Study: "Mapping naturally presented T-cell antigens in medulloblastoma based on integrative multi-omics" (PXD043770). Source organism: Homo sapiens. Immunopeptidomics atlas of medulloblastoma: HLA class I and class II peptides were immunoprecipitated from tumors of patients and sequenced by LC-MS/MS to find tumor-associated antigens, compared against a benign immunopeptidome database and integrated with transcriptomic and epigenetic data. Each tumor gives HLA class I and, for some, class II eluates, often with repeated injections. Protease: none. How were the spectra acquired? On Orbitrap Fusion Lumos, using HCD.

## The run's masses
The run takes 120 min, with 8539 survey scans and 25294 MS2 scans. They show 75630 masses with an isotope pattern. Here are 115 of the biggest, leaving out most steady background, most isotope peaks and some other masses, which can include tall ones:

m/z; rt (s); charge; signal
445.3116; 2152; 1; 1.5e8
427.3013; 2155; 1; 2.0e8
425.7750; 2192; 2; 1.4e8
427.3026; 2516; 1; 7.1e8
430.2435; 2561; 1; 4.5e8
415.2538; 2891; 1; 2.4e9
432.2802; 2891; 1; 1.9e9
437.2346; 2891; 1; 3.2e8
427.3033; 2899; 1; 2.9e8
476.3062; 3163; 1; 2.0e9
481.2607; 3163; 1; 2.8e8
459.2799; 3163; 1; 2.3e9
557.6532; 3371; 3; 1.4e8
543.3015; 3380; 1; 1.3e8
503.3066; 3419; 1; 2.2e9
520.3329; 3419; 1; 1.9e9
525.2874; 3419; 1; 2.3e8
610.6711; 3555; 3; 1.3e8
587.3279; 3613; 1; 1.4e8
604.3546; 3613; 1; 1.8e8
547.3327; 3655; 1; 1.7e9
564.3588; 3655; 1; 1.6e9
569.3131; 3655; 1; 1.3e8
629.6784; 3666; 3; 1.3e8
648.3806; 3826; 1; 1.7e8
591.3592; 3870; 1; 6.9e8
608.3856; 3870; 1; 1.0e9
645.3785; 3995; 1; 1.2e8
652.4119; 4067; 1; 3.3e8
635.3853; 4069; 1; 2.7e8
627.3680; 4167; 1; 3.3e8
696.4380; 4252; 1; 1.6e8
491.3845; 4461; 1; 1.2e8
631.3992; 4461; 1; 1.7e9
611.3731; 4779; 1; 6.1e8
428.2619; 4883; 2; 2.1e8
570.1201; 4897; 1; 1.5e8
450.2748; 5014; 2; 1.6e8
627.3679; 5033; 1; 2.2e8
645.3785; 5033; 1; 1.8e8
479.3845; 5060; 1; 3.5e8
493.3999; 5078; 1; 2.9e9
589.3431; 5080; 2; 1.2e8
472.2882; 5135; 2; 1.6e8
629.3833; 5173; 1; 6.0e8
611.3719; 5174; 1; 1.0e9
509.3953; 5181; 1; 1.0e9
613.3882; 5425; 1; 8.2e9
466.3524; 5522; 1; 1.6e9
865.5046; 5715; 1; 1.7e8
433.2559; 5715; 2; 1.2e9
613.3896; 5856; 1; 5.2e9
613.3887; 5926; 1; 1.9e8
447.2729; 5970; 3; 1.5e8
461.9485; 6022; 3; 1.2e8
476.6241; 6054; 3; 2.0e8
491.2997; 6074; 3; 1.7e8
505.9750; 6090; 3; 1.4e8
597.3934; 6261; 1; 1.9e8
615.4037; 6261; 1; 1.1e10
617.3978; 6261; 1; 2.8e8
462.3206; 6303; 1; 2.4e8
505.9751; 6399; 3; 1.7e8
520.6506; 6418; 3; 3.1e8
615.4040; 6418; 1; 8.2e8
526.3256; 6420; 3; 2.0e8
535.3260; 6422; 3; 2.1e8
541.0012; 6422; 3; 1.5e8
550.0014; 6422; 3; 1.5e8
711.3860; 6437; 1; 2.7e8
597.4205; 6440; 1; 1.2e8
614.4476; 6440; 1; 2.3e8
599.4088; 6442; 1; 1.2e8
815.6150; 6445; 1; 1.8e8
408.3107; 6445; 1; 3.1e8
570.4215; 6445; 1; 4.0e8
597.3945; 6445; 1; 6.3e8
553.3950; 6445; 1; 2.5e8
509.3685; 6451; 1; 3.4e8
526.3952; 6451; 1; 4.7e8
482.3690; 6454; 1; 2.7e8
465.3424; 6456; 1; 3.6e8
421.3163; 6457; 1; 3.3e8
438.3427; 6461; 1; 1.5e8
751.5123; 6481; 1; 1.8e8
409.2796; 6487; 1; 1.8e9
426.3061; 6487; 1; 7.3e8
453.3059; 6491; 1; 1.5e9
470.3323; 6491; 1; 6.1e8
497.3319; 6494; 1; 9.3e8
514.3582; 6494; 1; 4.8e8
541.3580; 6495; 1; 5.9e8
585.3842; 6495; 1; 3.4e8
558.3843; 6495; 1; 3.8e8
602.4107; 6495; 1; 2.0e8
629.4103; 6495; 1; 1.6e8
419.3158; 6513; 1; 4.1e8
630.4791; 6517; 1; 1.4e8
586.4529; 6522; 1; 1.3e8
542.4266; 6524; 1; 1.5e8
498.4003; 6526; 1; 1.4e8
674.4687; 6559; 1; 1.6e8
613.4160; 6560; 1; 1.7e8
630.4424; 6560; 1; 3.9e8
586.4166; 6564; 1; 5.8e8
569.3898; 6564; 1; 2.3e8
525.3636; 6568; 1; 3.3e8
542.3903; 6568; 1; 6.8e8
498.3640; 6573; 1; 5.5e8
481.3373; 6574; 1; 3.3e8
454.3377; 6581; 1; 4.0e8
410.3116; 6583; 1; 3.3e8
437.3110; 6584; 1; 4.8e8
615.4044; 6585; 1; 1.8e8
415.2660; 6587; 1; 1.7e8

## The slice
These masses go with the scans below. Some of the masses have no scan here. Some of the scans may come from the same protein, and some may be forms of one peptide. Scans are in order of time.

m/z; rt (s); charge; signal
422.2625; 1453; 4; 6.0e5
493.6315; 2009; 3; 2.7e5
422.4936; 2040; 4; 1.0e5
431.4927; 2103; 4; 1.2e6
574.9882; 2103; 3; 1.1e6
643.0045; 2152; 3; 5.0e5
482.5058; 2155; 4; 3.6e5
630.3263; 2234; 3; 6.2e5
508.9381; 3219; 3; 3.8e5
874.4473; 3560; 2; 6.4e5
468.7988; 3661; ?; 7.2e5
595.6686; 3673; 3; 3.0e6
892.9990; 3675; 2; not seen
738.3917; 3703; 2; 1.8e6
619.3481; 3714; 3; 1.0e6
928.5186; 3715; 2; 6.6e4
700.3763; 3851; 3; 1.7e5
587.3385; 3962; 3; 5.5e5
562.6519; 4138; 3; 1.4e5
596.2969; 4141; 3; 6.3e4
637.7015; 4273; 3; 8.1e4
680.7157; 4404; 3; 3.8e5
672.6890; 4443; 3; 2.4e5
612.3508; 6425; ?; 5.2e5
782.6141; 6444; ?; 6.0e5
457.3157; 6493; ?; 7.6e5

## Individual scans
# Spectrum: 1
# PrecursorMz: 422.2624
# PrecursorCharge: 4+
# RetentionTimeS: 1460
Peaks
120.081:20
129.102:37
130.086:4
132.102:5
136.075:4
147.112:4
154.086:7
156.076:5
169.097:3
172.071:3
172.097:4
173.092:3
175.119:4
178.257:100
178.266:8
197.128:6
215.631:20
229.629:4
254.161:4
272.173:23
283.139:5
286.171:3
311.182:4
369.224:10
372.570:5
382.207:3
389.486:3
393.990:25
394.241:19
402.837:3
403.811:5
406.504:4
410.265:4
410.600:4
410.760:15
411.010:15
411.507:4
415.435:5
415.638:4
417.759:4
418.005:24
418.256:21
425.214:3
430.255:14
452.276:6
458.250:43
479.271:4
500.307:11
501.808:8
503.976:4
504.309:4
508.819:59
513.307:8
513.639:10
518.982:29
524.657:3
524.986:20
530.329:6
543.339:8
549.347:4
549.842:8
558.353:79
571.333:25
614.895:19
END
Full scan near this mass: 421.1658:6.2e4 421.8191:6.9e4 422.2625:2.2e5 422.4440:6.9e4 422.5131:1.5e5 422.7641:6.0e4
Ranking: {"PRGFLVKRTKRTGGL": 0.99}
Protein: Insulinoma-associated protein 2 (INSM2, Q96T92)
Ion assignments:
| m/z | ion |
|---|---|
| 558.353 | y10(2+) |
| 508.819 | y9(2+) |
| 458.250 | b4 |
| 518.982 | b14(3+) |
| 571.333 | b5 |
| 418.005 | precursor-NH3(4+) |
| 418.256 | precursor-NH3(4+) M+1 |
| 120.081 | imm(F) |
| 614.895 | y11(2+) |
| 430.255 | a4 |
| 500.307 | y9-NH3(2+) |
| 549.842 | y10-NH3(2+) |
| 543.339 | a5 |
| 530.329 | y14(3+) |
| 132.102 | y1 |
| 372.570 | y10(3+) |
| 417.759 | precursor-H2O(4+) |
| 311.182 | b3 |
| 410.600 | y11(3+) M+1 |
| 549.347 | y10-H2O(2+) |
| 254.161 | b2 |
| 410.265 | y11(3+) |
| 229.629 | b4(2+) |
| 286.171 | b5(2+) |

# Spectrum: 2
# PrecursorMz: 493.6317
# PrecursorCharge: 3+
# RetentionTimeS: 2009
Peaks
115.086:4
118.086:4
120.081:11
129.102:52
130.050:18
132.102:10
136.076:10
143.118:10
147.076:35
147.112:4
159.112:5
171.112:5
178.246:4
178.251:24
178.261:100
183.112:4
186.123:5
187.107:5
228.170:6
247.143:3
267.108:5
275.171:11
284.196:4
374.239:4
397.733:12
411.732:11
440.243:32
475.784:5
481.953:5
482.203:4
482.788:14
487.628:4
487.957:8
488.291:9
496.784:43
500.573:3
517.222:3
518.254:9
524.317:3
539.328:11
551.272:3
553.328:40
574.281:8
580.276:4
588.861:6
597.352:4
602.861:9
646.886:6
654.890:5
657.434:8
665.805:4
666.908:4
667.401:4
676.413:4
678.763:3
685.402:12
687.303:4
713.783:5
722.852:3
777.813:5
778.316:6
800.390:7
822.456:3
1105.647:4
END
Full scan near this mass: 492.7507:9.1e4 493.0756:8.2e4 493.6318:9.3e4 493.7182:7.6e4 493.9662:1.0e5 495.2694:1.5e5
Ranking: {"GIVRTGTHGLLVKQ": 0.99}
Protein: Alpha-2-macroglobulin (A2M, P01023)
Ion assignments:
| m/z | ion |
|---|---|
| 496.784 | b10(2+) |
| 553.328 | b11(2+) |
| 147.076 | y1 |
| 440.243 | b9(2+) |
| 130.050 | y1-NH3 |
| 685.402 | b7 |
| 411.732 | b8(2+) |
| 275.171 | y2 |
| 143.118 | a2 |
| 488.291 | precursor-NH3(3+) M+1 |
| 602.861 | b12(2+) |
| 487.957 | precursor-NH3(3+) |
| 657.434 | y6 |
| 171.112 | b2 |
| 654.890 | y12(2+) |
| 487.628 | precursor-H2O(3+) |
| 666.908 | b13(2+) |
| 374.239 | y3 |
| 1105.647 | b11 |
| 284.196 | GLL internal |
| 822.456 | b8 |

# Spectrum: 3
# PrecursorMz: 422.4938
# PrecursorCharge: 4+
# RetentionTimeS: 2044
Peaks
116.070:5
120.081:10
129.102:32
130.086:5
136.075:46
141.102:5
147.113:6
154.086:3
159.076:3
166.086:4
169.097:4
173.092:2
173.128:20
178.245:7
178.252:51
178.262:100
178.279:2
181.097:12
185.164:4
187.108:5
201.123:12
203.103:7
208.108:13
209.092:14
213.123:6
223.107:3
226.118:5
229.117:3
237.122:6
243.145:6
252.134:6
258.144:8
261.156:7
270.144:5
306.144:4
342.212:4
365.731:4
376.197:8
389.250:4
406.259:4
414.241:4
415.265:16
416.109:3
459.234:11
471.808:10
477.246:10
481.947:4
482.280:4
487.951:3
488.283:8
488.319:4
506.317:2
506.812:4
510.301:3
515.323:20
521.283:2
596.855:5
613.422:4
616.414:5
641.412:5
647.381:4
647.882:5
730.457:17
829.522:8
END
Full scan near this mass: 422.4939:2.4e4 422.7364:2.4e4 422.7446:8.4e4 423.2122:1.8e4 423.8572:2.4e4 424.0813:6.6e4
Ranking: {"QPPATYSLVNKVKNK": 0.99}
Protein: SLP adapter and CSK-interacting membrane protein (SCIMP, Q6UWF3)
Ion assignments:
| m/z | ion |
|---|---|
| 136.075 | imm(Y) |
| 129.102 | y1-H2O |
| 515.323 | y9(2+) |
| 730.457 | y6 |
| 415.265 | y7(2+) |
| 209.092 | b2-NH3 |
| 208.108 | b2-H2O |
| 471.808 | y8(2+) |
| 477.246 | b5-H2O |
| 829.522 | y7 |
| 376.197 | b4-H2O |
| 261.156 | y2 |
| 147.113 | y1 |
| 252.134 | PAT-H2O internal |
| 243.145 | y2-H2O |
| 130.086 | y1-NH3 |
| 226.118 | b2 |
| 616.414 | y5 |
| 596.855 | y10(2+) |
| 270.144 | PAT internal |
| 647.882 | y11(2+) M+1 |
| 647.381 | y11(2+) |
| 389.250 | y3 |
| 342.212 | VNK internal |
| 365.731 | y6(2+) |
| 306.144 | b3-NH3 |
| 488.319 | y4 |
| 506.812 | y9-NH3(2+) |
| 487.951 | y13(3+) |
| 506.317 | y9-H2O(2+) |

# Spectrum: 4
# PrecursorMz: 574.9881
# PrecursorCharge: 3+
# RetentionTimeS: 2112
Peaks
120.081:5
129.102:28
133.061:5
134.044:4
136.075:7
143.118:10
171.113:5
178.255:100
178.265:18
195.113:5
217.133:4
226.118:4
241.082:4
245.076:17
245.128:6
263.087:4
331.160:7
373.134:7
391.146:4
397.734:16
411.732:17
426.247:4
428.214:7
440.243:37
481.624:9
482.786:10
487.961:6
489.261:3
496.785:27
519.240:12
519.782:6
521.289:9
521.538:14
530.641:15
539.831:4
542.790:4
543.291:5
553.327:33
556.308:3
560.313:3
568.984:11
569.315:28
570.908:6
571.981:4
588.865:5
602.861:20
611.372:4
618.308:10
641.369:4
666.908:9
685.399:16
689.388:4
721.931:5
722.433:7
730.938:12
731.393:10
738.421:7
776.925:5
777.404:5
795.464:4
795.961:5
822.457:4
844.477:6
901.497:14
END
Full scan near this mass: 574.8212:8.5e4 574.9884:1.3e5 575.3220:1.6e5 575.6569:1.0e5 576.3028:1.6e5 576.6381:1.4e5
Compared with scan 2, the neutral mass is about 244.07 Da heavier. Recurring here: that scan's b7, b8, b8(2+), b9(2+), b10(2+), b11(2+), b12(2+) and b13(2+). Shifted by that mass, divided by the ion's charge: that scan's y1 to 391.146 (y3 here), y2 to 519.240 (y4 here), y3 to 618.308 (y5 here), y6 to 901.497 (y8 here), y12(2+) to 776.925 (y14(2+) here).
Ranking: {"GIVRTGTHGLLVKQED": 0.99}
Protein: Alpha-2-macroglobulin (A2M, P01023)
Ion assignments:
| m/z | ion |
|---|---|
| 440.243 | b9(2+) |
| 553.327 | b11(2+) |
| 569.315 | precursor-NH3(3+) |
| 496.785 | b10(2+) |
| 602.861 | b12(2+) |
| 411.732 | b8(2+) |
| 245.076 | y2-H2O |
| 685.399 | b7 |
| 901.497 | y8 |
| 519.240 | y4 |
| 730.938 | b14(2+) |
| 568.984 | precursor-H2O(3+) |
| 618.308 | y5 |
| 143.118 | a2 |
| 731.393 | y6 |
| 666.908 | b13(2+) |
| 373.134 | y3-H2O |
| 722.433 | b14-H2O(2+) M+1 |
| 519.782 | y9(2+) |
| 844.477 | y7 |
| 721.931 | b14-H2O(2+) |
| 795.961 | b15(2+) M+1 |
| 776.925 | y14(2+) |
| 171.113 | b2 |
| 134.044 | y1 |
| 822.457 | b8 |
| 795.464 | b15(2+) |
| 391.146 | y3 |
| 263.087 | y2 |

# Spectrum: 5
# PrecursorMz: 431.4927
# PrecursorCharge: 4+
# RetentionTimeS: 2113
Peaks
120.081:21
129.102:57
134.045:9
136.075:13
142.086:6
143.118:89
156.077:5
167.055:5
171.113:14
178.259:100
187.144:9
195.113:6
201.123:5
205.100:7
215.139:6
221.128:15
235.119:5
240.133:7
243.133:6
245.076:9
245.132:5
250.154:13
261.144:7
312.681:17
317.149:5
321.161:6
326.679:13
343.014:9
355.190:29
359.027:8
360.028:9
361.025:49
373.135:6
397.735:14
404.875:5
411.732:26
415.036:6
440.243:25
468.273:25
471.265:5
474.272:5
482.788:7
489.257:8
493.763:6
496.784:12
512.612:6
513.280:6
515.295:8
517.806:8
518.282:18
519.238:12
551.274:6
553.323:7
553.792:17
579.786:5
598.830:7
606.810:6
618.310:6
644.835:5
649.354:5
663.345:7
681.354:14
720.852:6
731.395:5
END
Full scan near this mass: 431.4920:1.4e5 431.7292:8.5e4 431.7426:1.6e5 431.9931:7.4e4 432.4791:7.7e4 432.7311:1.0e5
The same neutral mass as scan 4, in a different charge state and at about the same time. The peaks in common include that scan's b8(2+), b9(2+), b10(2+), b11(2+), y1, y4, y5 and y6.
Ranking: {"GIVRTGTHGLLVKQED": 0.99}
Protein: Alpha-2-macroglobulin (A2M, P01023)
Ion assignments:
| m/z | ion |
|---|---|
| 143.118 | a2 |
| 411.732 | b8(2+) |
| 440.243 | b9(2+) |
| 518.282 | y14(3+) |
| 171.113 | b2 |
| 519.238 | y4 |
| 496.784 | b10(2+) |
| 134.045 | y1 |
| 245.076 | y2-H2O |
| 553.323 | b11(2+) |
| 618.310 | y5 |
| 373.135 | y3-H2O |
| 731.395 | y6 |

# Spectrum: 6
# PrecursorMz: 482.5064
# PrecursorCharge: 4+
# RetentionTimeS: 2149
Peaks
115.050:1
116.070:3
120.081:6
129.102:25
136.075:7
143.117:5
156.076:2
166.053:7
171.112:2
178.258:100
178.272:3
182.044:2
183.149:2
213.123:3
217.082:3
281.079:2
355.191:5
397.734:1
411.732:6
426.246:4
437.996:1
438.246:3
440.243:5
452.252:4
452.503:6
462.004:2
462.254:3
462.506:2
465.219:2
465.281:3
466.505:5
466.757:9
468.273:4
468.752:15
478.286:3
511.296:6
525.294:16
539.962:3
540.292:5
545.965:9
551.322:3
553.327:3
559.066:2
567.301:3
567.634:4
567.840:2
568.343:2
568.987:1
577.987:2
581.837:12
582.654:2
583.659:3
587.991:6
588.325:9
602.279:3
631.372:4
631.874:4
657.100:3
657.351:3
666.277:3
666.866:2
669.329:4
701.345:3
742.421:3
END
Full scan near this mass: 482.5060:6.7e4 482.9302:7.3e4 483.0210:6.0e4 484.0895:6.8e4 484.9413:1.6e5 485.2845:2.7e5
Ranking: {"GGIVRTGTHGLLVKQEDM(+15.99)": 0.99}
Protein: Alpha-2-macroglobulin (A2M, P01023)
Ion assignments:
| m/z | ion |
|---|---|
| 525.294 | b11(2+) |
| 468.752 | b10(2+) |
| 581.837 | b12(2+) |
| 588.325 | b17(3+) M+1 |
| 466.757 | precursor-CH4SO(4+) M+1 |
| 166.053 | y1 |
| 587.991 | b17(3+) |
| 440.243 | b9(2+) |
| 466.505 | precursor-CH4SO(4+) |
| 631.874 | b13(2+) M+1 |
| 567.634 | y15(3+) M+1 |
| 631.372 | b13(2+) |
| 602.279 | y5-CH4SO |
| 666.277 | y5 |
| 742.421 | b8 |
| 217.082 | y2-CH4SO |
| 567.301 | y15(3+) |
| 701.345 | y6-CH4SO |
| 281.079 | y2 |
| 115.050 | b2 |

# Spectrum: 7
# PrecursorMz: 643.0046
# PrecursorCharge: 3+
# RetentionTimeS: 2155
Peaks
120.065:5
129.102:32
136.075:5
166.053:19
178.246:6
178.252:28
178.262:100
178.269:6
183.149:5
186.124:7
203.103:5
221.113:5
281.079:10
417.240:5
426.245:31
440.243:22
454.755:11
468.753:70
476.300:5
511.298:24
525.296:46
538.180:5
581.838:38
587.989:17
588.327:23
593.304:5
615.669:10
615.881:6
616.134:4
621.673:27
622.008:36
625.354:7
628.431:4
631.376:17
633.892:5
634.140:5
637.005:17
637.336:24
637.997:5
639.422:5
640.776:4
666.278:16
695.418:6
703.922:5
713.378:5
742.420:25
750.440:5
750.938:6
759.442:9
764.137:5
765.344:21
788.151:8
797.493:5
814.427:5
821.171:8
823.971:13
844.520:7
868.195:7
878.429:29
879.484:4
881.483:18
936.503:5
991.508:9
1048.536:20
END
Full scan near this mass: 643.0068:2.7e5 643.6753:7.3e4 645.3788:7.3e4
The same neutral mass as scan 6, at another charge and at about the same time. Recurring here: scan 6's b9(2+), b10(2+), b11(2+), b12(2+), b13(2+), y1, y2 and y5.
Ranking: {"GGIVRTGTHGLLVKQEDM(+15.99)": 0.99}
Protein: Alpha-2-macroglobulin (A2M, P01023)
Ion assignments:
| m/z | ion |
|---|---|
| 468.753 | b10(2+) |
| 525.296 | b11(2+) |
| 581.838 | b12(2+) |
| 622.008 | precursor-CH4SO(3+) M+1 |
| 878.429 | y7 |
| 621.673 | precursor-CH4SO(3+) |
| 742.420 | b8 |
| 637.336 | precursor-NH3(3+) |
| 440.243 | b9(2+) |
| 765.344 | y6 |
| 1048.536 | y9 |
| 166.053 | y1 |
| 881.483 | b17(2+) |
| 631.376 | b13(2+) |
| 637.005 | precursor-H2O(3+) |
| 666.278 | y5 |
| 823.971 | b16(2+) |
| 281.079 | y2 |
| 991.508 | y8 |
| 759.442 | b15(2+) |
| 695.418 | b14(2+) |
| 750.938 | b15-NH3(2+) |
| 936.503 | b10 |
| 814.427 | y7-CH4SO |
| 750.440 | b15-H2O(2+) |
| 593.304 | y10(2+) |
| 538.180 | y4 |
| 879.484 | b9 |

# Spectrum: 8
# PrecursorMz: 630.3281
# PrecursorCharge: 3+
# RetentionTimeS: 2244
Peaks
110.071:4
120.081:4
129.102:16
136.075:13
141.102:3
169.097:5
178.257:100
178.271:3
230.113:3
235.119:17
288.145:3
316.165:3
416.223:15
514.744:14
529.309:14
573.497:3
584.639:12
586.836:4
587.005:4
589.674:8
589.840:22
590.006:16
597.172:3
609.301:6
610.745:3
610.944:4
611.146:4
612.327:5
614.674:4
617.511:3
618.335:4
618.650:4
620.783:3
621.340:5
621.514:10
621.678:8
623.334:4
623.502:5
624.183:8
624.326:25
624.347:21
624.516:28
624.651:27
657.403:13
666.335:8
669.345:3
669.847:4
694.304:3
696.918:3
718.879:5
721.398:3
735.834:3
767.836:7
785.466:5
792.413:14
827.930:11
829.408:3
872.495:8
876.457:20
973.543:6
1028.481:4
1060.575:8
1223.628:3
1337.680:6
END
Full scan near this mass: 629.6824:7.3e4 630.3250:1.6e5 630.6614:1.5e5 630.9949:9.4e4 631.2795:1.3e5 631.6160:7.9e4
Ranking: {"HPAFVNYSTSQKISRPG": 0.99}
Protein: Heterogeneous nuclear ribonucleoprotein L (HNRNPL, P14866)
Ion assignments:
| m/z | ion |
|---|---|
| 624.651 | precursor-NH3(3+) |
| 624.326 | precursor-H2O(3+) |
| 876.457 | y16(2+) |
| 235.119 | b2 |
| 416.223 | y4 |
| 529.309 | y5 |
| 792.413 | y14(2+) |
| 136.075 | imm(Y) |
| 657.403 | y6 |
| 584.639 | y16(3+) |
| 827.930 | y15(2+) |
| 872.495 | y8 |
| 1060.575 | y10 |
| 666.335 | b6 |
| 973.543 | y9 |
| 1337.680 | y12 |
| 718.879 | y13(2+) |
| 785.466 | y7 |
| 612.327 | y11(2+) |
| 669.847 | y12(2+) M+1 |
| 110.071 | imm(H) |
| 120.081 | imm(F) |
| 669.345 | y12(2+) |
| 316.165 | PAF internal |
| 288.145 | b3-H2O |
| 1223.628 | y11 |

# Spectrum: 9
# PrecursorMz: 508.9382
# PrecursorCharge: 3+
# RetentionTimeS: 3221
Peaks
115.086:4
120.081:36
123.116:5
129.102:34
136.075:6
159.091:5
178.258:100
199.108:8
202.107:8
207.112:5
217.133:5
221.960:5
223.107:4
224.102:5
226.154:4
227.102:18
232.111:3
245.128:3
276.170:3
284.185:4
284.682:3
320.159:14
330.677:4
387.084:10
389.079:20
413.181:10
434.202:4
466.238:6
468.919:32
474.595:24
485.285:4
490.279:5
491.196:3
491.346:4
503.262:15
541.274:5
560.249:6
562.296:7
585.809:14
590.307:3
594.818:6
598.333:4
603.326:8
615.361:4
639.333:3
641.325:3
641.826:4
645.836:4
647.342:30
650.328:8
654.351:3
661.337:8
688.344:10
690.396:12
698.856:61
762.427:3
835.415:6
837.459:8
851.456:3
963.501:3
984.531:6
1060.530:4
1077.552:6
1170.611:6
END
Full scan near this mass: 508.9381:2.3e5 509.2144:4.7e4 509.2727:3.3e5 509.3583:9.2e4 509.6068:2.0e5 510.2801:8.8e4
Ranking: {"KPEWFFKKNPFG": 0.99}
Protein: Glutathione S-transferase omega-1 (GSTO1, P78417)
Ion assignments:
| m/z | ion |
|---|---|
| 698.856 | y11(2+) |
| 120.081 | imm(F) |
| 503.262 | precursor-NH3(3+) |
| 320.159 | y3 |
| 585.809 | y9(2+) |
| 690.396 | y6 |
| 413.181 | PEW internal |
| 688.344 | b5 |
| 650.328 | y10(2+) |
| 603.326 | b9(2+) |
| 837.459 | y7 |
| 562.296 | y5 |
| 835.415 | b6 |
| 594.818 | b9-NH3(2+) |
| 560.249 | PEWF internal |
| 984.531 | y8 |
| 466.238 | y11(3+) |
| 1170.611 | y9 |
| 159.091 | imm(W) |
| 541.274 | b4 |
| 223.107 | y2 |
| 226.154 | b2 |
| 434.202 | y4 |
| 641.826 | y10-H2O(2+) M+1 |
| 641.325 | y10-H2O(2+) |
| 963.501 | b7 |

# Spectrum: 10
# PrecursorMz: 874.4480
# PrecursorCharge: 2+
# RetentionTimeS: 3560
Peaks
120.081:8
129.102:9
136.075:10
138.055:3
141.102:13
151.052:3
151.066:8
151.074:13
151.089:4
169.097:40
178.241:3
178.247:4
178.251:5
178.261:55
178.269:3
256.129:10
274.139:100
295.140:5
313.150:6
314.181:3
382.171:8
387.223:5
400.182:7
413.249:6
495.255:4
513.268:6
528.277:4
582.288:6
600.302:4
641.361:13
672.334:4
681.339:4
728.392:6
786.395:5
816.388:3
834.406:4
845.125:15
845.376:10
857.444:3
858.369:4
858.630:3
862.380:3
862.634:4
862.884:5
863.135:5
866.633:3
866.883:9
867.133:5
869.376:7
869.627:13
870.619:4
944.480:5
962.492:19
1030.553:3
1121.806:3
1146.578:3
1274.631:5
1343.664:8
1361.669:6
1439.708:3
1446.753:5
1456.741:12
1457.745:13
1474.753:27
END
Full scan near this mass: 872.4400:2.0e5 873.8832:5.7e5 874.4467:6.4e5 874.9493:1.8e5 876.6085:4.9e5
Ranking: {"ANKVDLSFSPSQSLPAS": 0.99}
Protein: Alpha-2-macroglobulin (A2M, P01023)
Ion assignments:
| m/z | ion |
|---|---|
| 274.139 | y3 |
| 169.097 | PA internal |
| 1474.753 | b14 |
| 962.492 | b9 |
| 141.102 | PA-CO internal |
| 641.361 | b6 |
| 1457.745 | b14-H2O M+1 |
| 1456.741 | b14-H2O |
| 256.129 | y3-H2O |
| 1343.664 | b13-H2O |
| 120.081 | imm(F) |
| 400.182 | SPSQ internal |
| 1361.669 | b13 |
| 313.150 | PSQ internal |
| 513.268 | PSQSL internal |
| 728.392 | b7 |
| 413.249 | b4 |
| 944.480 | b9-H2O |
| 1446.753 | a14 |
| 387.223 | y4 |
| 786.395 | y8 |
| 295.140 | PSQ-H2O internal |
| 1274.631 | b12 |
| 528.277 | b5 |
| 681.339 | b13(2+) |
| 672.334 | b13-H2O(2+) |
| 857.444 | b8-H2O |
| 314.181 | b3 |
| 1146.578 | b11 |

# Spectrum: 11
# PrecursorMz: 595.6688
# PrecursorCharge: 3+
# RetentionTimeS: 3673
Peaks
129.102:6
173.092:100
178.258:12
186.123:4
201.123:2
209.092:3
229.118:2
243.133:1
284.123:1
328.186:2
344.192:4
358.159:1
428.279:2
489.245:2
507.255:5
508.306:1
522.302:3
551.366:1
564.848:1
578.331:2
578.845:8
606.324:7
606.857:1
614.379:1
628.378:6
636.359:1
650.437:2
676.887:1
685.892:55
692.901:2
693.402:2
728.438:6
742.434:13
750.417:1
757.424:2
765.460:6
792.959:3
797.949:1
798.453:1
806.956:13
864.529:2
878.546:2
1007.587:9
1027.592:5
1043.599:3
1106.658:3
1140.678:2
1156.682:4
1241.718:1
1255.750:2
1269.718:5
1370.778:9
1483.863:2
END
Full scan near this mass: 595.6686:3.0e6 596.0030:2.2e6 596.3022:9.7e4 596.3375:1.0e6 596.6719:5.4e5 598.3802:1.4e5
Ranking: {"TGGKYVPRAILVDLEPG": 0.99}
Protein: Tubulin beta chain (TUBB, P07437)
Ion assignments:
| m/z | ion |
|---|---|
| 173.092 | y2 |
| 685.892 | b13(2+) |
| 806.956 | b15(2+) |
| 742.434 | b14(2+) |
| 1370.778 | b13 |
| 578.845 | b11(2+) |
| 606.324 | b6 |
| 628.378 | b12(2+) |
| 507.255 | b5 |
| 186.123 | GK internal |
| 344.192 | b4 |
| 1156.682 | b11 |
| 522.302 | b10(2+) |
| 1043.599 | b10 |
| 1255.750 | b12 |
| 1483.863 | b14 |
| 201.123 | DL-CO internal |
| 650.437 | PRAILV internal |
| 229.118 | DL internal |
| 489.245 | b5-H2O |
| 328.186 | LVD internal |
| 578.331 | a6 |
| 676.887 | b13-H2O(2+) |
| 243.133 | LE internal |
| 798.453 | b15-H2O(2+) M+1 |
| 284.123 | y3-H2O |
| 551.366 | PRAIL internal |
| 358.159 | DLE internal |
| 797.949 | b15-H2O(2+) |

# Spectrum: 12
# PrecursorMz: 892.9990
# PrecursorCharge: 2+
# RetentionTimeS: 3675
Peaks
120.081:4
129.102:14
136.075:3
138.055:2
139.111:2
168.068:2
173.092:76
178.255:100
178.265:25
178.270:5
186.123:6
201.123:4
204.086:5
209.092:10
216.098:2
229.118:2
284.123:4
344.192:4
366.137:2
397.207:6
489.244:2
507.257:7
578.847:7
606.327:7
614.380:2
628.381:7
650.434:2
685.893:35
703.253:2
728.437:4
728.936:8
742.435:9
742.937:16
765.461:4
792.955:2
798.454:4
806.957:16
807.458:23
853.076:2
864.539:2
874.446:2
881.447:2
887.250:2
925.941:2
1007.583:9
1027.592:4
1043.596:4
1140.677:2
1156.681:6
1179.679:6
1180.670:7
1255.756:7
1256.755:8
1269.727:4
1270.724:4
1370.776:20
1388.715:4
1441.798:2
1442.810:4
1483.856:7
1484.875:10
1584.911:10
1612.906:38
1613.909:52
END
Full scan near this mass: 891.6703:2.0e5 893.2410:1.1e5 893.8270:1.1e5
Same neutral mass as scan 11, at another charge and at about the same time. Shared peaks include that scan's b12, b12(2+), b13, b13(2+), b14, b14(2+), b15(2+) and y2.
Ranking: {"TGGKYVPRAILVDLEPG": 0.99}
Protein: Tubulin beta chain (TUBB, P07437)
Ion assignments:
| m/z | ion |
|---|---|
| 173.092 | y2 |
| 1613.909 | b15 M+1 |
| 1612.906 | b15 |
| 685.893 | b13(2+) |
| 807.458 | b15(2+) M+1 |
| 1370.776 | b13 |
| 806.957 | b15(2+) |
| 742.937 | b14(2+) M+1 |
| 1584.911 | a15 |
| 742.435 | b14(2+) |
| 1256.755 | b12 M+1 |
| 1483.856 | b14 |
| 507.257 | b5 |
| 578.847 | b11(2+) |
| 606.327 | b6 |
| 628.381 | b12(2+) |
| 1255.756 | b12 |
| 1179.679 | y11 |
| 186.123 | GK internal |
| 397.207 | y4-H2O |
| 1156.681 | b11 |
| 344.192 | b4 |
| 284.123 | y3-H2O |
| 201.123 | DL-CO internal |
| 1043.596 | b10 |
| 136.075 | imm(Y) |
| 229.118 | DL internal |
| 650.434 | PRAILV internal |
| 1441.798 | y13 |
| 216.098 | b3 |
| 489.244 | b5-H2O |

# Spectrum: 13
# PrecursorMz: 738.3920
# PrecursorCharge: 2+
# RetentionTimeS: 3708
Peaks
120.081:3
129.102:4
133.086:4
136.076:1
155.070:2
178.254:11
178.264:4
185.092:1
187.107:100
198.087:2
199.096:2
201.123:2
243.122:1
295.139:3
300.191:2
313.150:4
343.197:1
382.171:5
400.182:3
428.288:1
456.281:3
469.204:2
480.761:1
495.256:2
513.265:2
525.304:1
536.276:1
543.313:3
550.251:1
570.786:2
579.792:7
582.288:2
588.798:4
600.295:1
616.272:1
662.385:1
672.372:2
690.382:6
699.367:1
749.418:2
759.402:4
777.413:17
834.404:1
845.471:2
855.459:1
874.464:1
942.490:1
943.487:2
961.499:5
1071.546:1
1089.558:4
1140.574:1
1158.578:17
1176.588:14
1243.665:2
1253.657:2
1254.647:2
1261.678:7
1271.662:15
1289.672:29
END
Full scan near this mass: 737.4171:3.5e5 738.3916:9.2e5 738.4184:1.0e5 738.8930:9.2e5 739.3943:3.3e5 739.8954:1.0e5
Relative to scan 10, this peptide measures about 272.11 Da lighter. Shifted by that mass: that scan's b7 to 456.281 (b4 here), b9 to 690.382 (b6 here), b11 to 874.464 (b8 here), b13 to 1089.558 (b10 here).
Ranking: {"KVDLSFSPSQSLPA": 0.99}
Protein: Alpha-2-macroglobulin (A2M, P01023)
Ion assignments:
| m/z | ion |
|---|---|
| 187.107 | y2 |
| 1289.672 | b12 |
| 1158.578 | b11-H2O |
| 777.413 | b7 |
| 1271.662 | b12-H2O |
| 1176.588 | b11 |
| 1261.678 | a12 |
| 579.792 | b11-H2O(2+) |
| 690.382 | b6 |
| 961.499 | b9 |
| 759.402 | b7-H2O |
| 1089.558 | b10 |
| 588.798 | b11(2+) |
| 313.150 | PSQ internal |
| 400.182 | SPSQ internal |
| 456.281 | b4 |
| 120.081 | imm(F) |
| 295.139 | PSQ-H2O internal |
| 543.313 | b5 |
| 513.265 | PSQSL internal |
| 201.123 | LS internal |
| 943.487 | b9-H2O |
| 300.191 | y3 |
| 749.418 | a7 |
| 672.372 | b6-H2O |
| 1071.546 | b10-H2O |
| 343.197 | b3 |
| 536.276 | b10-H2O(2+) |
| 662.385 | a6 |
| 185.092 | SP internal |
| 525.304 | b5-H2O |
| 428.288 | a4 |
| 874.464 | b8 |
| 699.367 | y7 |

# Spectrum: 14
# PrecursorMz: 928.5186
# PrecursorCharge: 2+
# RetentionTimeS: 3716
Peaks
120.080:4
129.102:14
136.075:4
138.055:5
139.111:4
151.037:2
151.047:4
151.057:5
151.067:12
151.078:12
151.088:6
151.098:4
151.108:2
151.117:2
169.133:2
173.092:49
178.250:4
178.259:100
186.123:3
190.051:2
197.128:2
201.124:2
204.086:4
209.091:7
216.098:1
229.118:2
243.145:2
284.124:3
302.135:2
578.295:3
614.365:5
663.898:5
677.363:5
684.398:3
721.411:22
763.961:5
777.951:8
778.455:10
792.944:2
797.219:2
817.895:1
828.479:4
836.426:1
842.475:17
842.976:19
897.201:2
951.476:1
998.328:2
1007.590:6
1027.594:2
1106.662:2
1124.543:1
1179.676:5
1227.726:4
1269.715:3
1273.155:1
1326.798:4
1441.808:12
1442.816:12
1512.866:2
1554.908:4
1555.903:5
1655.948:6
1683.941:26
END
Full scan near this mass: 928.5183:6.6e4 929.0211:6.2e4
Against scan 11, the neutral mass is about 71.04 Da heavier. Moved by the same mass, divided by the ion's charge: that scan's b5 to 578.295 (b6 here), b6 to 677.363 (b7 here), b11 to 1227.726 (b12 here), b11(2+) to 614.365 (b12(2+) here), b12 to 1326.798 (b13 here).
Ranking: {"ATGGKYVPRAILVDLEPG": 0.90}
Protein: Tubulin beta chain (TUBB, P07437)
Ion assignments:
| m/z | ion |
|---|---|
| 173.092 | b2 |
| 1683.941 | b16 |
| 721.411 | b14(2+) |
| 842.976 | b16(2+) M+1 |
| 842.475 | b16(2+) |
| 1442.816 | b14 M+1 |
| 1441.808 | b14 |
| 778.455 | b15(2+) M+1 |
| 777.951 | b15(2+) |
| 1655.948 | a16 |
| 677.363 | b7 |
| 614.365 | b12(2+) |
| 1179.676 | y11 |
| 1555.903 | b15 M+1 |
| 663.898 | b13(2+) |
| 1554.908 | b15 |
| 136.075 | imm(Y) |
| 1227.726 | b12 |
| 1326.798 | b13 |
| 578.295 | b6 |
| 284.124 | y3-H2O |
| 243.145 | GGK internal |
| 302.135 | y3 |
| 216.098 | TGG internal |

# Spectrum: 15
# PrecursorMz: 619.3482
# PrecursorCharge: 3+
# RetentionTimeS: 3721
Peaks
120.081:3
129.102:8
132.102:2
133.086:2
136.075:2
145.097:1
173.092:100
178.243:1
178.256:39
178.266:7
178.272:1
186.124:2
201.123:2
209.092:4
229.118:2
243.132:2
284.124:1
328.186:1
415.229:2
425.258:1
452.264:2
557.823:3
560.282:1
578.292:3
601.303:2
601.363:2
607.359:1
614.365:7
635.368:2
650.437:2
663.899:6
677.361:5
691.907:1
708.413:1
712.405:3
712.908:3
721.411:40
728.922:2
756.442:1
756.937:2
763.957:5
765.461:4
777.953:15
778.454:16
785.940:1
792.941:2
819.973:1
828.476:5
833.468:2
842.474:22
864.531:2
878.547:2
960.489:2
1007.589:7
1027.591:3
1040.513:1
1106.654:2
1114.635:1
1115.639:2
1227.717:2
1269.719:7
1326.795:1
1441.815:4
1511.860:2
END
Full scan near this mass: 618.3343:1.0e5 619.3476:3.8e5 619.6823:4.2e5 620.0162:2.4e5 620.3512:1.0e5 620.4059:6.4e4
The same neutral mass as scan 14, in a different charge state and at about the same time. The peaks in common include scan 14's b12, b12(2+), b13, b13(2+), b14, b14(2+), b15(2+) and b16(2+).
Ranking: {"ATGGKYVPRAILVDLEPG": 0.99}
Protein: Tubulin beta chain (TUBB, P07437)
Ion assignments:
| m/z | ion |
|---|---|
| 173.092 | b2 |
| 721.411 | b14(2+) |
| 842.474 | b16(2+) |
| 778.454 | b15(2+) M+1 |
| 777.953 | b15(2+) |
| 614.365 | b12(2+) |
| 663.899 | b13(2+) |
| 677.361 | b7 |
| 1441.815 | b14 |
| 578.292 | b6 |
| 557.823 | b11(2+) |
| 712.908 | b14-H2O(2+) M+1 |
| 712.405 | b14-H2O(2+) |
| 1227.717 | b12 |
| 201.123 | DL-CO internal |
| 136.075 | imm(Y) |
| 229.118 | DL internal |
| 833.468 | b16-H2O(2+) |
| 415.229 | b5 |
| 186.124 | GK internal |
| 650.437 | PRAILV internal |
| 243.132 | LE internal |
| 1115.639 | b11 M+1 |
| 284.124 | y3-H2O |
| 1326.795 | b13 |
| 1114.635 | b11 |
| 145.097 | a2 |
| 328.186 | LVD internal |
| 560.282 | b6-H2O |

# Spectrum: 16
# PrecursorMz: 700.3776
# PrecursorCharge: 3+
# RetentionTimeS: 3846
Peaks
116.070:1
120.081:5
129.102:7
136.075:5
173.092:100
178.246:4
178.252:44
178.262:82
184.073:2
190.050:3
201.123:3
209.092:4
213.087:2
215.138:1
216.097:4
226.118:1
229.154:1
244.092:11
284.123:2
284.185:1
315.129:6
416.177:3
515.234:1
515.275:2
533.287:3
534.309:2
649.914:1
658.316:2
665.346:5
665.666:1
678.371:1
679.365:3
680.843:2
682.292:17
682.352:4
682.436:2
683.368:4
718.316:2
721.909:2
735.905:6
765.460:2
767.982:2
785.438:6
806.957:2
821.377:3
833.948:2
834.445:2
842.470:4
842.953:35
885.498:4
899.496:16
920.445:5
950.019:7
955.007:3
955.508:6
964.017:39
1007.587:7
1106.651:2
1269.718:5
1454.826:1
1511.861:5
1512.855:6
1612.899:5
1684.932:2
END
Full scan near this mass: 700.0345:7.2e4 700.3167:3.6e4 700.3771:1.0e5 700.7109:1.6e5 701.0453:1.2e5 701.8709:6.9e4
Against scan 15, the neutral mass is about 243.09 Da heavier. Shifted by that mass, divided by the ion's charge: that scan's b2 to 416.177 (b4 here), b5 to 658.316 (b7 here), b6 to 821.377 (b8 here), b7 to 920.445 (b9 here), b11(2+) to 679.365 (b13(2+) here).
Ranking: {"NEATGGKYVPRAILVDLEPG": 0.99}
Protein: Tubulin beta chain (TUBB, P07437)
Ion assignments:
| m/z | ion |
|---|---|
| 173.092 | y2 |
| 964.017 | b18(2+) |
| 842.953 | b16(2+) |
| 899.496 | b17(2+) |
| 244.092 | b2 |
| 955.508 | b18-NH3(2+) |
| 735.905 | b14(2+) |
| 315.129 | b3 |
| 785.438 | b15(2+) |
| 136.075 | imm(Y) |
| 920.445 | b9 |
| 842.470 | y16(2+) |
| 216.097 | a2 |
| 955.007 | b18-H2O(2+) |
| 821.377 | b8 |
| 679.365 | b13(2+) |
| 416.177 | b4 |
| 834.445 | b16-NH3(2+) |
| 284.123 | y3-H2O |
| 658.316 | b7 |
| 833.948 | b16-H2O(2+) |

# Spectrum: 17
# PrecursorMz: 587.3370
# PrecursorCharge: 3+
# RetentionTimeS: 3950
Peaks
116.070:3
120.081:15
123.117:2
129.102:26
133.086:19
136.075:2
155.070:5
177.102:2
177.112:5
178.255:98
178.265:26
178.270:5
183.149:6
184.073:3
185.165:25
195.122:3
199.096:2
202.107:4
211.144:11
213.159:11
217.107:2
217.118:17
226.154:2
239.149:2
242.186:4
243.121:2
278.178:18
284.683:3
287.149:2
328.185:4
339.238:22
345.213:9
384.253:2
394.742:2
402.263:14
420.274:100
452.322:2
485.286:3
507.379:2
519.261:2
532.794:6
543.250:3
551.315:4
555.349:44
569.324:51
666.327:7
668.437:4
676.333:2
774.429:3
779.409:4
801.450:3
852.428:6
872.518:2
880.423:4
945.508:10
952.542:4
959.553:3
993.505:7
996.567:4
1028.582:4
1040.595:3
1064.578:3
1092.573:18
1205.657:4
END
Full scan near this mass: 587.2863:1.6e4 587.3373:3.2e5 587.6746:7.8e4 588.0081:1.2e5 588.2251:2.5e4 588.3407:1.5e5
Ranking: {"IVDVKM(+15.99)VSGFIPLKPT": 0.99}
Protein: Alpha-2-macroglobulin (A2M, P01023) (or a close relative)
Ion assignments:
| m/z | ion |
|---|---|
| 555.349 | b5 |
| 185.165 | a2 |
| 339.238 | PLK internal |
| 278.178 | b5(2+) |
| 1092.573 | b10 |
| 217.118 | y2 |
| 120.081 | imm(F) |
| 213.159 | b2 |
| 945.508 | b9 |
| 345.213 | y3 |
| 1028.582 | b10-CH4SO |
| 668.437 | y6 |
| 328.185 | b3 |
| 1205.657 | b11 |
| 774.429 | y14(2+) |
| 1064.578 | a10 |
| 959.553 | y9 |
| 801.450 | b7 |
| 872.518 | y8 |
| 452.322 | IPLK internal |

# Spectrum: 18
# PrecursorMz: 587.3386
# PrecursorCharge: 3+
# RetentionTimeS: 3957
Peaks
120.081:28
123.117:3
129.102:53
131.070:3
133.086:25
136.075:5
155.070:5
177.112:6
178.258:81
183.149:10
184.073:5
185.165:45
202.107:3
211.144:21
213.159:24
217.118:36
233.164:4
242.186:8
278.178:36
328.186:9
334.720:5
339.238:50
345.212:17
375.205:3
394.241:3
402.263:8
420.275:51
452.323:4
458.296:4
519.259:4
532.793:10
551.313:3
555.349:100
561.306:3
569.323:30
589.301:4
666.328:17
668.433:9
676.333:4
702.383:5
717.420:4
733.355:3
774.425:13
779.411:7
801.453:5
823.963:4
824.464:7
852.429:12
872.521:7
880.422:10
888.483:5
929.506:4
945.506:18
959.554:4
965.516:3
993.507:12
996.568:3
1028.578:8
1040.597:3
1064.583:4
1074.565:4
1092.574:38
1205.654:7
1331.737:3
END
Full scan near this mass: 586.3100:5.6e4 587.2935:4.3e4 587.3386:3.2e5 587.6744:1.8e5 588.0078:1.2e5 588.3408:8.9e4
Same precursor as scan 17 and at about the same time. Recurring here: scan 17's b10, b11, y2, y3, y6, y8, y9 and y14(2+).
Ranking: {"IVDVKM(+15.99)VSGFIPLKPT": 0.99}
Protein: Alpha-2-macroglobulin (A2M, P01023) (or a close relative)
Ion assignments:
| m/z | ion |
|---|---|
| 555.349 | b5 |
| 339.238 | PLK internal |
| 185.165 | a2 |
| 1092.574 | b10 |
| 278.178 | b5(2+) |
| 217.118 | y2 |
| 120.081 | imm(F) |
| 213.159 | b2 |
| 211.144 | IP internal |
| 945.506 | b9 |
| 345.212 | y3 |
| 774.425 | y14(2+) |
| 183.149 | IP-CO internal |
| 668.433 | y6 |
| 328.186 | b3 |
| 1028.578 | b10-CH4SO |
| 242.186 | LK internal |
| 872.521 | y8 |
| 824.464 | y15(2+) M+1 |
| 1205.654 | b11 |
| 702.383 | b6 |
| 801.453 | b7 |
| 888.483 | b8 |
| 334.720 | y6(2+) |
| 452.323 | IPLK internal |
| 1064.583 | a10 |
| 823.963 | y15(2+) |
| 458.296 | y4 |
| 1074.565 | b10-H2O |
| 959.554 | y9 |
| 375.205 | VKM(+15.99) internal |

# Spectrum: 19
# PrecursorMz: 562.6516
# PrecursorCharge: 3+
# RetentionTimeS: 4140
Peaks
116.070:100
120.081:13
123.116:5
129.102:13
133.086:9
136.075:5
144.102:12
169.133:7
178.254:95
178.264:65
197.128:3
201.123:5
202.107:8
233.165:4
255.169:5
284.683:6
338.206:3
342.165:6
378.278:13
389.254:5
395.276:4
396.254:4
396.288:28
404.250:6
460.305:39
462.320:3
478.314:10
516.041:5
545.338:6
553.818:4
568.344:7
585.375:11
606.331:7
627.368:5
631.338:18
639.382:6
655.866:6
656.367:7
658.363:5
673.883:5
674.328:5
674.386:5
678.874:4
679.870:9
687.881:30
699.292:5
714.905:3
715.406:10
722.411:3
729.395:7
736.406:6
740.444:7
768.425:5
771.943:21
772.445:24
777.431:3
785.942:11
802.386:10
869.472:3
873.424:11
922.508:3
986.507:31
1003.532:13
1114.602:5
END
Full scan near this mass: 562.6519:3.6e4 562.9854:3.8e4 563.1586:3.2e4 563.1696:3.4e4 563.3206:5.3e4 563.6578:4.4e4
Ranking: {"ERQM(+15.99)LQALKFLPVP": 0.99}
Protein: Fibronectin type III and SPRY domain-containing protein 1 (FSD1, Q9BTV5)
Ion assignments:
| m/z | ion |
|---|---|
| 116.070 | y1 |
| 986.507 | b8 |
| 687.881 | b11(2+) |
| 631.338 | b10(2+) |
| 120.081 | imm(F) |
| 785.942 | b13(2+) |
| 873.424 | b7 |
| 802.386 | b6 |
| 736.406 | b12(2+) |
| 1114.602 | b9 |
| 674.328 | b5 |
| 389.254 | LKF internal |
| 678.874 | b11-H2O(2+) |
| 922.508 | b8-CH4SO |
| 197.128 | y2-H2O |
| 777.431 | b13-NH3(2+) |

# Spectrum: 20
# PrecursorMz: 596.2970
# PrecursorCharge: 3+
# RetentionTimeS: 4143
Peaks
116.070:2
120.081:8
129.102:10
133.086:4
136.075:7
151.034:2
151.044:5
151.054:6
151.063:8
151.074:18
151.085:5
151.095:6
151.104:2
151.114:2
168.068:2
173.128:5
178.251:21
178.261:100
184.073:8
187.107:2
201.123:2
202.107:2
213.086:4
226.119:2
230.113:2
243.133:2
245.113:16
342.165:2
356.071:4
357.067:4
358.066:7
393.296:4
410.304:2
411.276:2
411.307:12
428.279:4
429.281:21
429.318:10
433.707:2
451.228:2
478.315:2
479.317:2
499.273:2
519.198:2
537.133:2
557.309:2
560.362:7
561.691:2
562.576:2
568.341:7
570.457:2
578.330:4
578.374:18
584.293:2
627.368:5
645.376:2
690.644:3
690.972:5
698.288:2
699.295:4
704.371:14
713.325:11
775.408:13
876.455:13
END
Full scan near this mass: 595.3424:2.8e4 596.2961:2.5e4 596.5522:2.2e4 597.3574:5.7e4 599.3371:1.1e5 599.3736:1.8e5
Ranking: {"VDVHFDPTTAFRAPDV": 0.90}
Protein: Agrin (AGRN, O00468)
Ion assignments:
| m/z | ion |
|---|---|
| 704.371 | y6 |
| 775.408 | y7 |
| 876.455 | y8 |
| 713.325 | b6 |
| 120.081 | imm(F) |
| 557.309 | y5 |
| 187.107 | a2 |
| 451.228 | b4 |
| 226.119 | b4(2+) |

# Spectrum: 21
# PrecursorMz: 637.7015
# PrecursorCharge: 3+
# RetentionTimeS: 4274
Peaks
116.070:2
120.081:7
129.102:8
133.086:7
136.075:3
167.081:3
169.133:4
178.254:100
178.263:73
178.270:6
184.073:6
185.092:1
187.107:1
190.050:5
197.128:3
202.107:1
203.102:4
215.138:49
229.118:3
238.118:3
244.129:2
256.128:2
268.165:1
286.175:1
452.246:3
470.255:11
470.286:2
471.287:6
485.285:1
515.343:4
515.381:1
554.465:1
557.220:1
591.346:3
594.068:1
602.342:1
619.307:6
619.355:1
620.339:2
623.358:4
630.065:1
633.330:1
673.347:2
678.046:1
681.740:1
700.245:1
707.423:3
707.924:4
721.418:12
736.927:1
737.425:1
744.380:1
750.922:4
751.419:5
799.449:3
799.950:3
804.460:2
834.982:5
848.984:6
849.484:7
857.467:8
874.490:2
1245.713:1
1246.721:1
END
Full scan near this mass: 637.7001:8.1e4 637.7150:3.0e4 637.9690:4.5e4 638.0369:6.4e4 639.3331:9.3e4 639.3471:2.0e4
Ranking: {"RQM(+15.99)LQALKFLPVPSAPV": 0.90}
Protein: Fibronectin type III and SPRY domain-containing protein 1 (FSD1, Q9BTV5)
Ion assignments:
| m/z | ion |
|---|---|
| 215.138 | y2 |
| 721.418 | b12(2+) |
| 470.255 | y5 |
| 857.467 | b7 |
| 849.484 | b15(2+) M+1 |
| 120.081 | imm(F) |
| 848.984 | b15(2+) |
| 623.358 | b10(2+) |
| 238.118 | PSA-H2O internal |
| 452.246 | y5-H2O |
| 197.128 | y2-H2O |
| 256.128 | PSA internal |
| 804.460 | b14-H2O(2+) |
| 673.347 | b5 |
| 286.175 | y3 |
| 268.165 | y3-H2O |
| 1246.721 | b10 M+1 |
| 744.380 | b6 |
| 1245.713 | b10 |

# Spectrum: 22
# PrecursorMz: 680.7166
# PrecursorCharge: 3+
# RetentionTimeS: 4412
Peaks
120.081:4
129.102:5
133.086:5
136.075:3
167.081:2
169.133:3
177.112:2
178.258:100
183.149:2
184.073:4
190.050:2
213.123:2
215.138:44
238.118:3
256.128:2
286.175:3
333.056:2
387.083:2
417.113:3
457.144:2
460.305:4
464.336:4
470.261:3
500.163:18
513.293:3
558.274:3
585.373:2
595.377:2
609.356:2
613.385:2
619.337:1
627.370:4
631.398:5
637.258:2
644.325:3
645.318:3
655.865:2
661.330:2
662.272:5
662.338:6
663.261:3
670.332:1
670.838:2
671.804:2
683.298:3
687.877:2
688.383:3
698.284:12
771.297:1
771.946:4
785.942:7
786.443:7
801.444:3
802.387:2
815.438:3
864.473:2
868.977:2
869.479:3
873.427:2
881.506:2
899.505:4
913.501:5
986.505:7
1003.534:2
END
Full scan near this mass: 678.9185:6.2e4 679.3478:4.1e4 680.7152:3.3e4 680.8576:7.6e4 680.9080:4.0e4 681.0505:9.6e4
Relative to scan 21, the neutral mass is about 129.05 Da heavier. The peaks in common include scan 21's y2, y3 and y5. Shifted by that mass, divided by the ion's charge: scan 21's b5 to 802.387 (b6 here), b6 to 873.427 (b7 here), b7 to 986.505 (b8 here), b10(2+) to 687.877 (b11(2+) here), b12(2+) to 785.942 (b13(2+) here).
Ranking: {"ERQM(+15.99)LQALKFLPVPSAPV": 0.90}
Protein: Fibronectin type III and SPRY domain-containing protein 1 (FSD1, Q9BTV5)
Ion assignments:
| m/z | ion |
|---|---|
| 215.138 | y2 |
| 786.443 | b13(2+) M+1 |
| 986.505 | b8 |
| 785.942 | b13(2+) |
| 913.501 | b16(2+) |
| 120.081 | imm(F) |
| 286.175 | y3 |
| 688.383 | b11(2+) M+1 |
| 238.118 | PSA-H2O internal |
| 470.261 | y5 |
| 869.479 | b15-H2O(2+) M+1 |
| 687.877 | b11(2+) |
| 873.427 | b7 |
| 256.128 | PSA internal |
| 802.387 | b6 |
| 868.977 | b15-H2O(2+) |

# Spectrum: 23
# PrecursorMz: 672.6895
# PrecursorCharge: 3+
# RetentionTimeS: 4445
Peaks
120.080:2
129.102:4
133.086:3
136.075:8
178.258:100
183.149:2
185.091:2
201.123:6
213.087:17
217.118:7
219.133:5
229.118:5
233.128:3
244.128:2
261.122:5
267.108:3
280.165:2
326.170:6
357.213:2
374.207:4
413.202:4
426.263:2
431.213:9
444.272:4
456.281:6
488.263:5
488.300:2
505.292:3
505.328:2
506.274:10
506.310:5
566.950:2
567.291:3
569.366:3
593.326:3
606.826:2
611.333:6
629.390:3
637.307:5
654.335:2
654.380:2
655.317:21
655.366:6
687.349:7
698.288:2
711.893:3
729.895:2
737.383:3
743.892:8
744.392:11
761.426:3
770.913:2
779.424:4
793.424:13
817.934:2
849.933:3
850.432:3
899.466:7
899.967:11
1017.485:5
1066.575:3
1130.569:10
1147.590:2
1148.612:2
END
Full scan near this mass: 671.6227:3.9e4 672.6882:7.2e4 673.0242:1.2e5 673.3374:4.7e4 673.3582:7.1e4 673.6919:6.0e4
Ranking: {"YPLPHM(+15.99)YVIKDLVPDLS": 0.99}
Protein: Succinate dehydrogenase [ubiquinone] iron-sulfur subunit, mitochondrial (SDHB, P21912)
Ion assignments:
| m/z | ion |
|---|---|
| 793.424 | b13(2+) |
| 899.967 | b15(2+) M+1 |
| 744.392 | b12(2+) M+1 |
| 1130.569 | b9 |
| 431.213 | y4 |
| 136.075 | imm(Y) |
| 743.892 | b12(2+) |
| 899.466 | b15(2+) |
| 687.349 | b11(2+) |
| 456.281 | VIKD internal |
| 326.170 | PDL internal |
| 201.123 | y2-H2O |
| 219.133 | y2 |
| 261.122 | b2 |
| 1017.485 | b8 |
| 413.202 | y4-H2O |
| 374.207 | b3 |
| 1066.575 | b9-CH4SO |
| 233.128 | a2 |
| 357.213 | IKD internal |

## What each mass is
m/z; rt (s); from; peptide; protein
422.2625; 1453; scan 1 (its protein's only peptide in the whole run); PRGFLVKRTKRTGGL; INSM2 (rests on one peptide)
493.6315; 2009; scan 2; GIVRTGTHGLLVKQ; A2M
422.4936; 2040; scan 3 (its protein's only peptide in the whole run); QPPATYSLVNKVKNK; SCIMP (rests on one peptide)
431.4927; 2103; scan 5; GIVRTGTHGLLVKQED; A2M
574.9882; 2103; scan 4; GIVRTGTHGLLVKQED; A2M
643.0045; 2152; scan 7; GGIVRTGTHGLLVKQEDM(+15.99); A2M
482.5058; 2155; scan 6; GGIVRTGTHGLLVKQEDM(+15.99); A2M
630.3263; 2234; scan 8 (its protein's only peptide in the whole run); HPAFVNYSTSQKISRPG; HNRNPL (rests on one peptide)
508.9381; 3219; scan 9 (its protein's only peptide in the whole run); KPEWFFKKNPFG; GSTO1 (rests on one peptide)
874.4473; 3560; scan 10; ANKVDLSFSPSQSLPAS; A2M
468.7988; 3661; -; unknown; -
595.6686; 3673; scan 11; TGGKYVPRAILVDLEPG; TUBB
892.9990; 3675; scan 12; TGGKYVPRAILVDLEPG; TUBB
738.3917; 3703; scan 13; KVDLSFSPSQSLPA; A2M
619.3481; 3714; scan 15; ATGGKYVPRAILVDLEPG; TUBB
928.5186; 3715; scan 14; ATGGKYVPRAILVDLEPG; TUBB
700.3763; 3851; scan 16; NEATGGKYVPRAILVDLEPG; TUBB
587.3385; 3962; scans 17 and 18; IVDVKM(+15.99)VSGFIPLKPT; A2M (or a close relative)
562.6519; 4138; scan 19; ERQM(+15.99)LQALKFLPVP; FSD1
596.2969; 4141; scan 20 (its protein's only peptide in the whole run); VDVHFDPTTAFRAPDV; AGRN (rests on one peptide)
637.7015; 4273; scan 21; RQM(+15.99)LQALKFLPVPSAPV; FSD1
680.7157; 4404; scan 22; ERQM(+15.99)LQALKFLPVPSAPV; FSD1
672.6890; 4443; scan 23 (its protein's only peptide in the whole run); YPLPHM(+15.99)YVIKDLVPDLS; SDHB (rests on one peptide)
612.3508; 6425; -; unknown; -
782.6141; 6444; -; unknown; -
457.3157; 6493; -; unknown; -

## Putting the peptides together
- Scans 2, 4, 5, 6, 7, 10, 13, 17 and 18: 6 peptides of Alpha-2-macroglobulin (A2M, P01023). These scans cover residues 503-520, 565-581 and 1380-1395 of its 1474 residues. 1 of the peptides could also come from a close relative.
- Scans 11, 12, 14, 15 and 16: 3 peptides of Tubulin beta chain (TUBB, P07437). These scans cover residues 52-71 of its 444 residues.
- Scans 19, 21 and 22: 3 peptides of Fibronectin type III and SPRY domain-containing protein 1 (FSD1, Q9BTV5). These scans cover residues 152-169 of its 496 residues.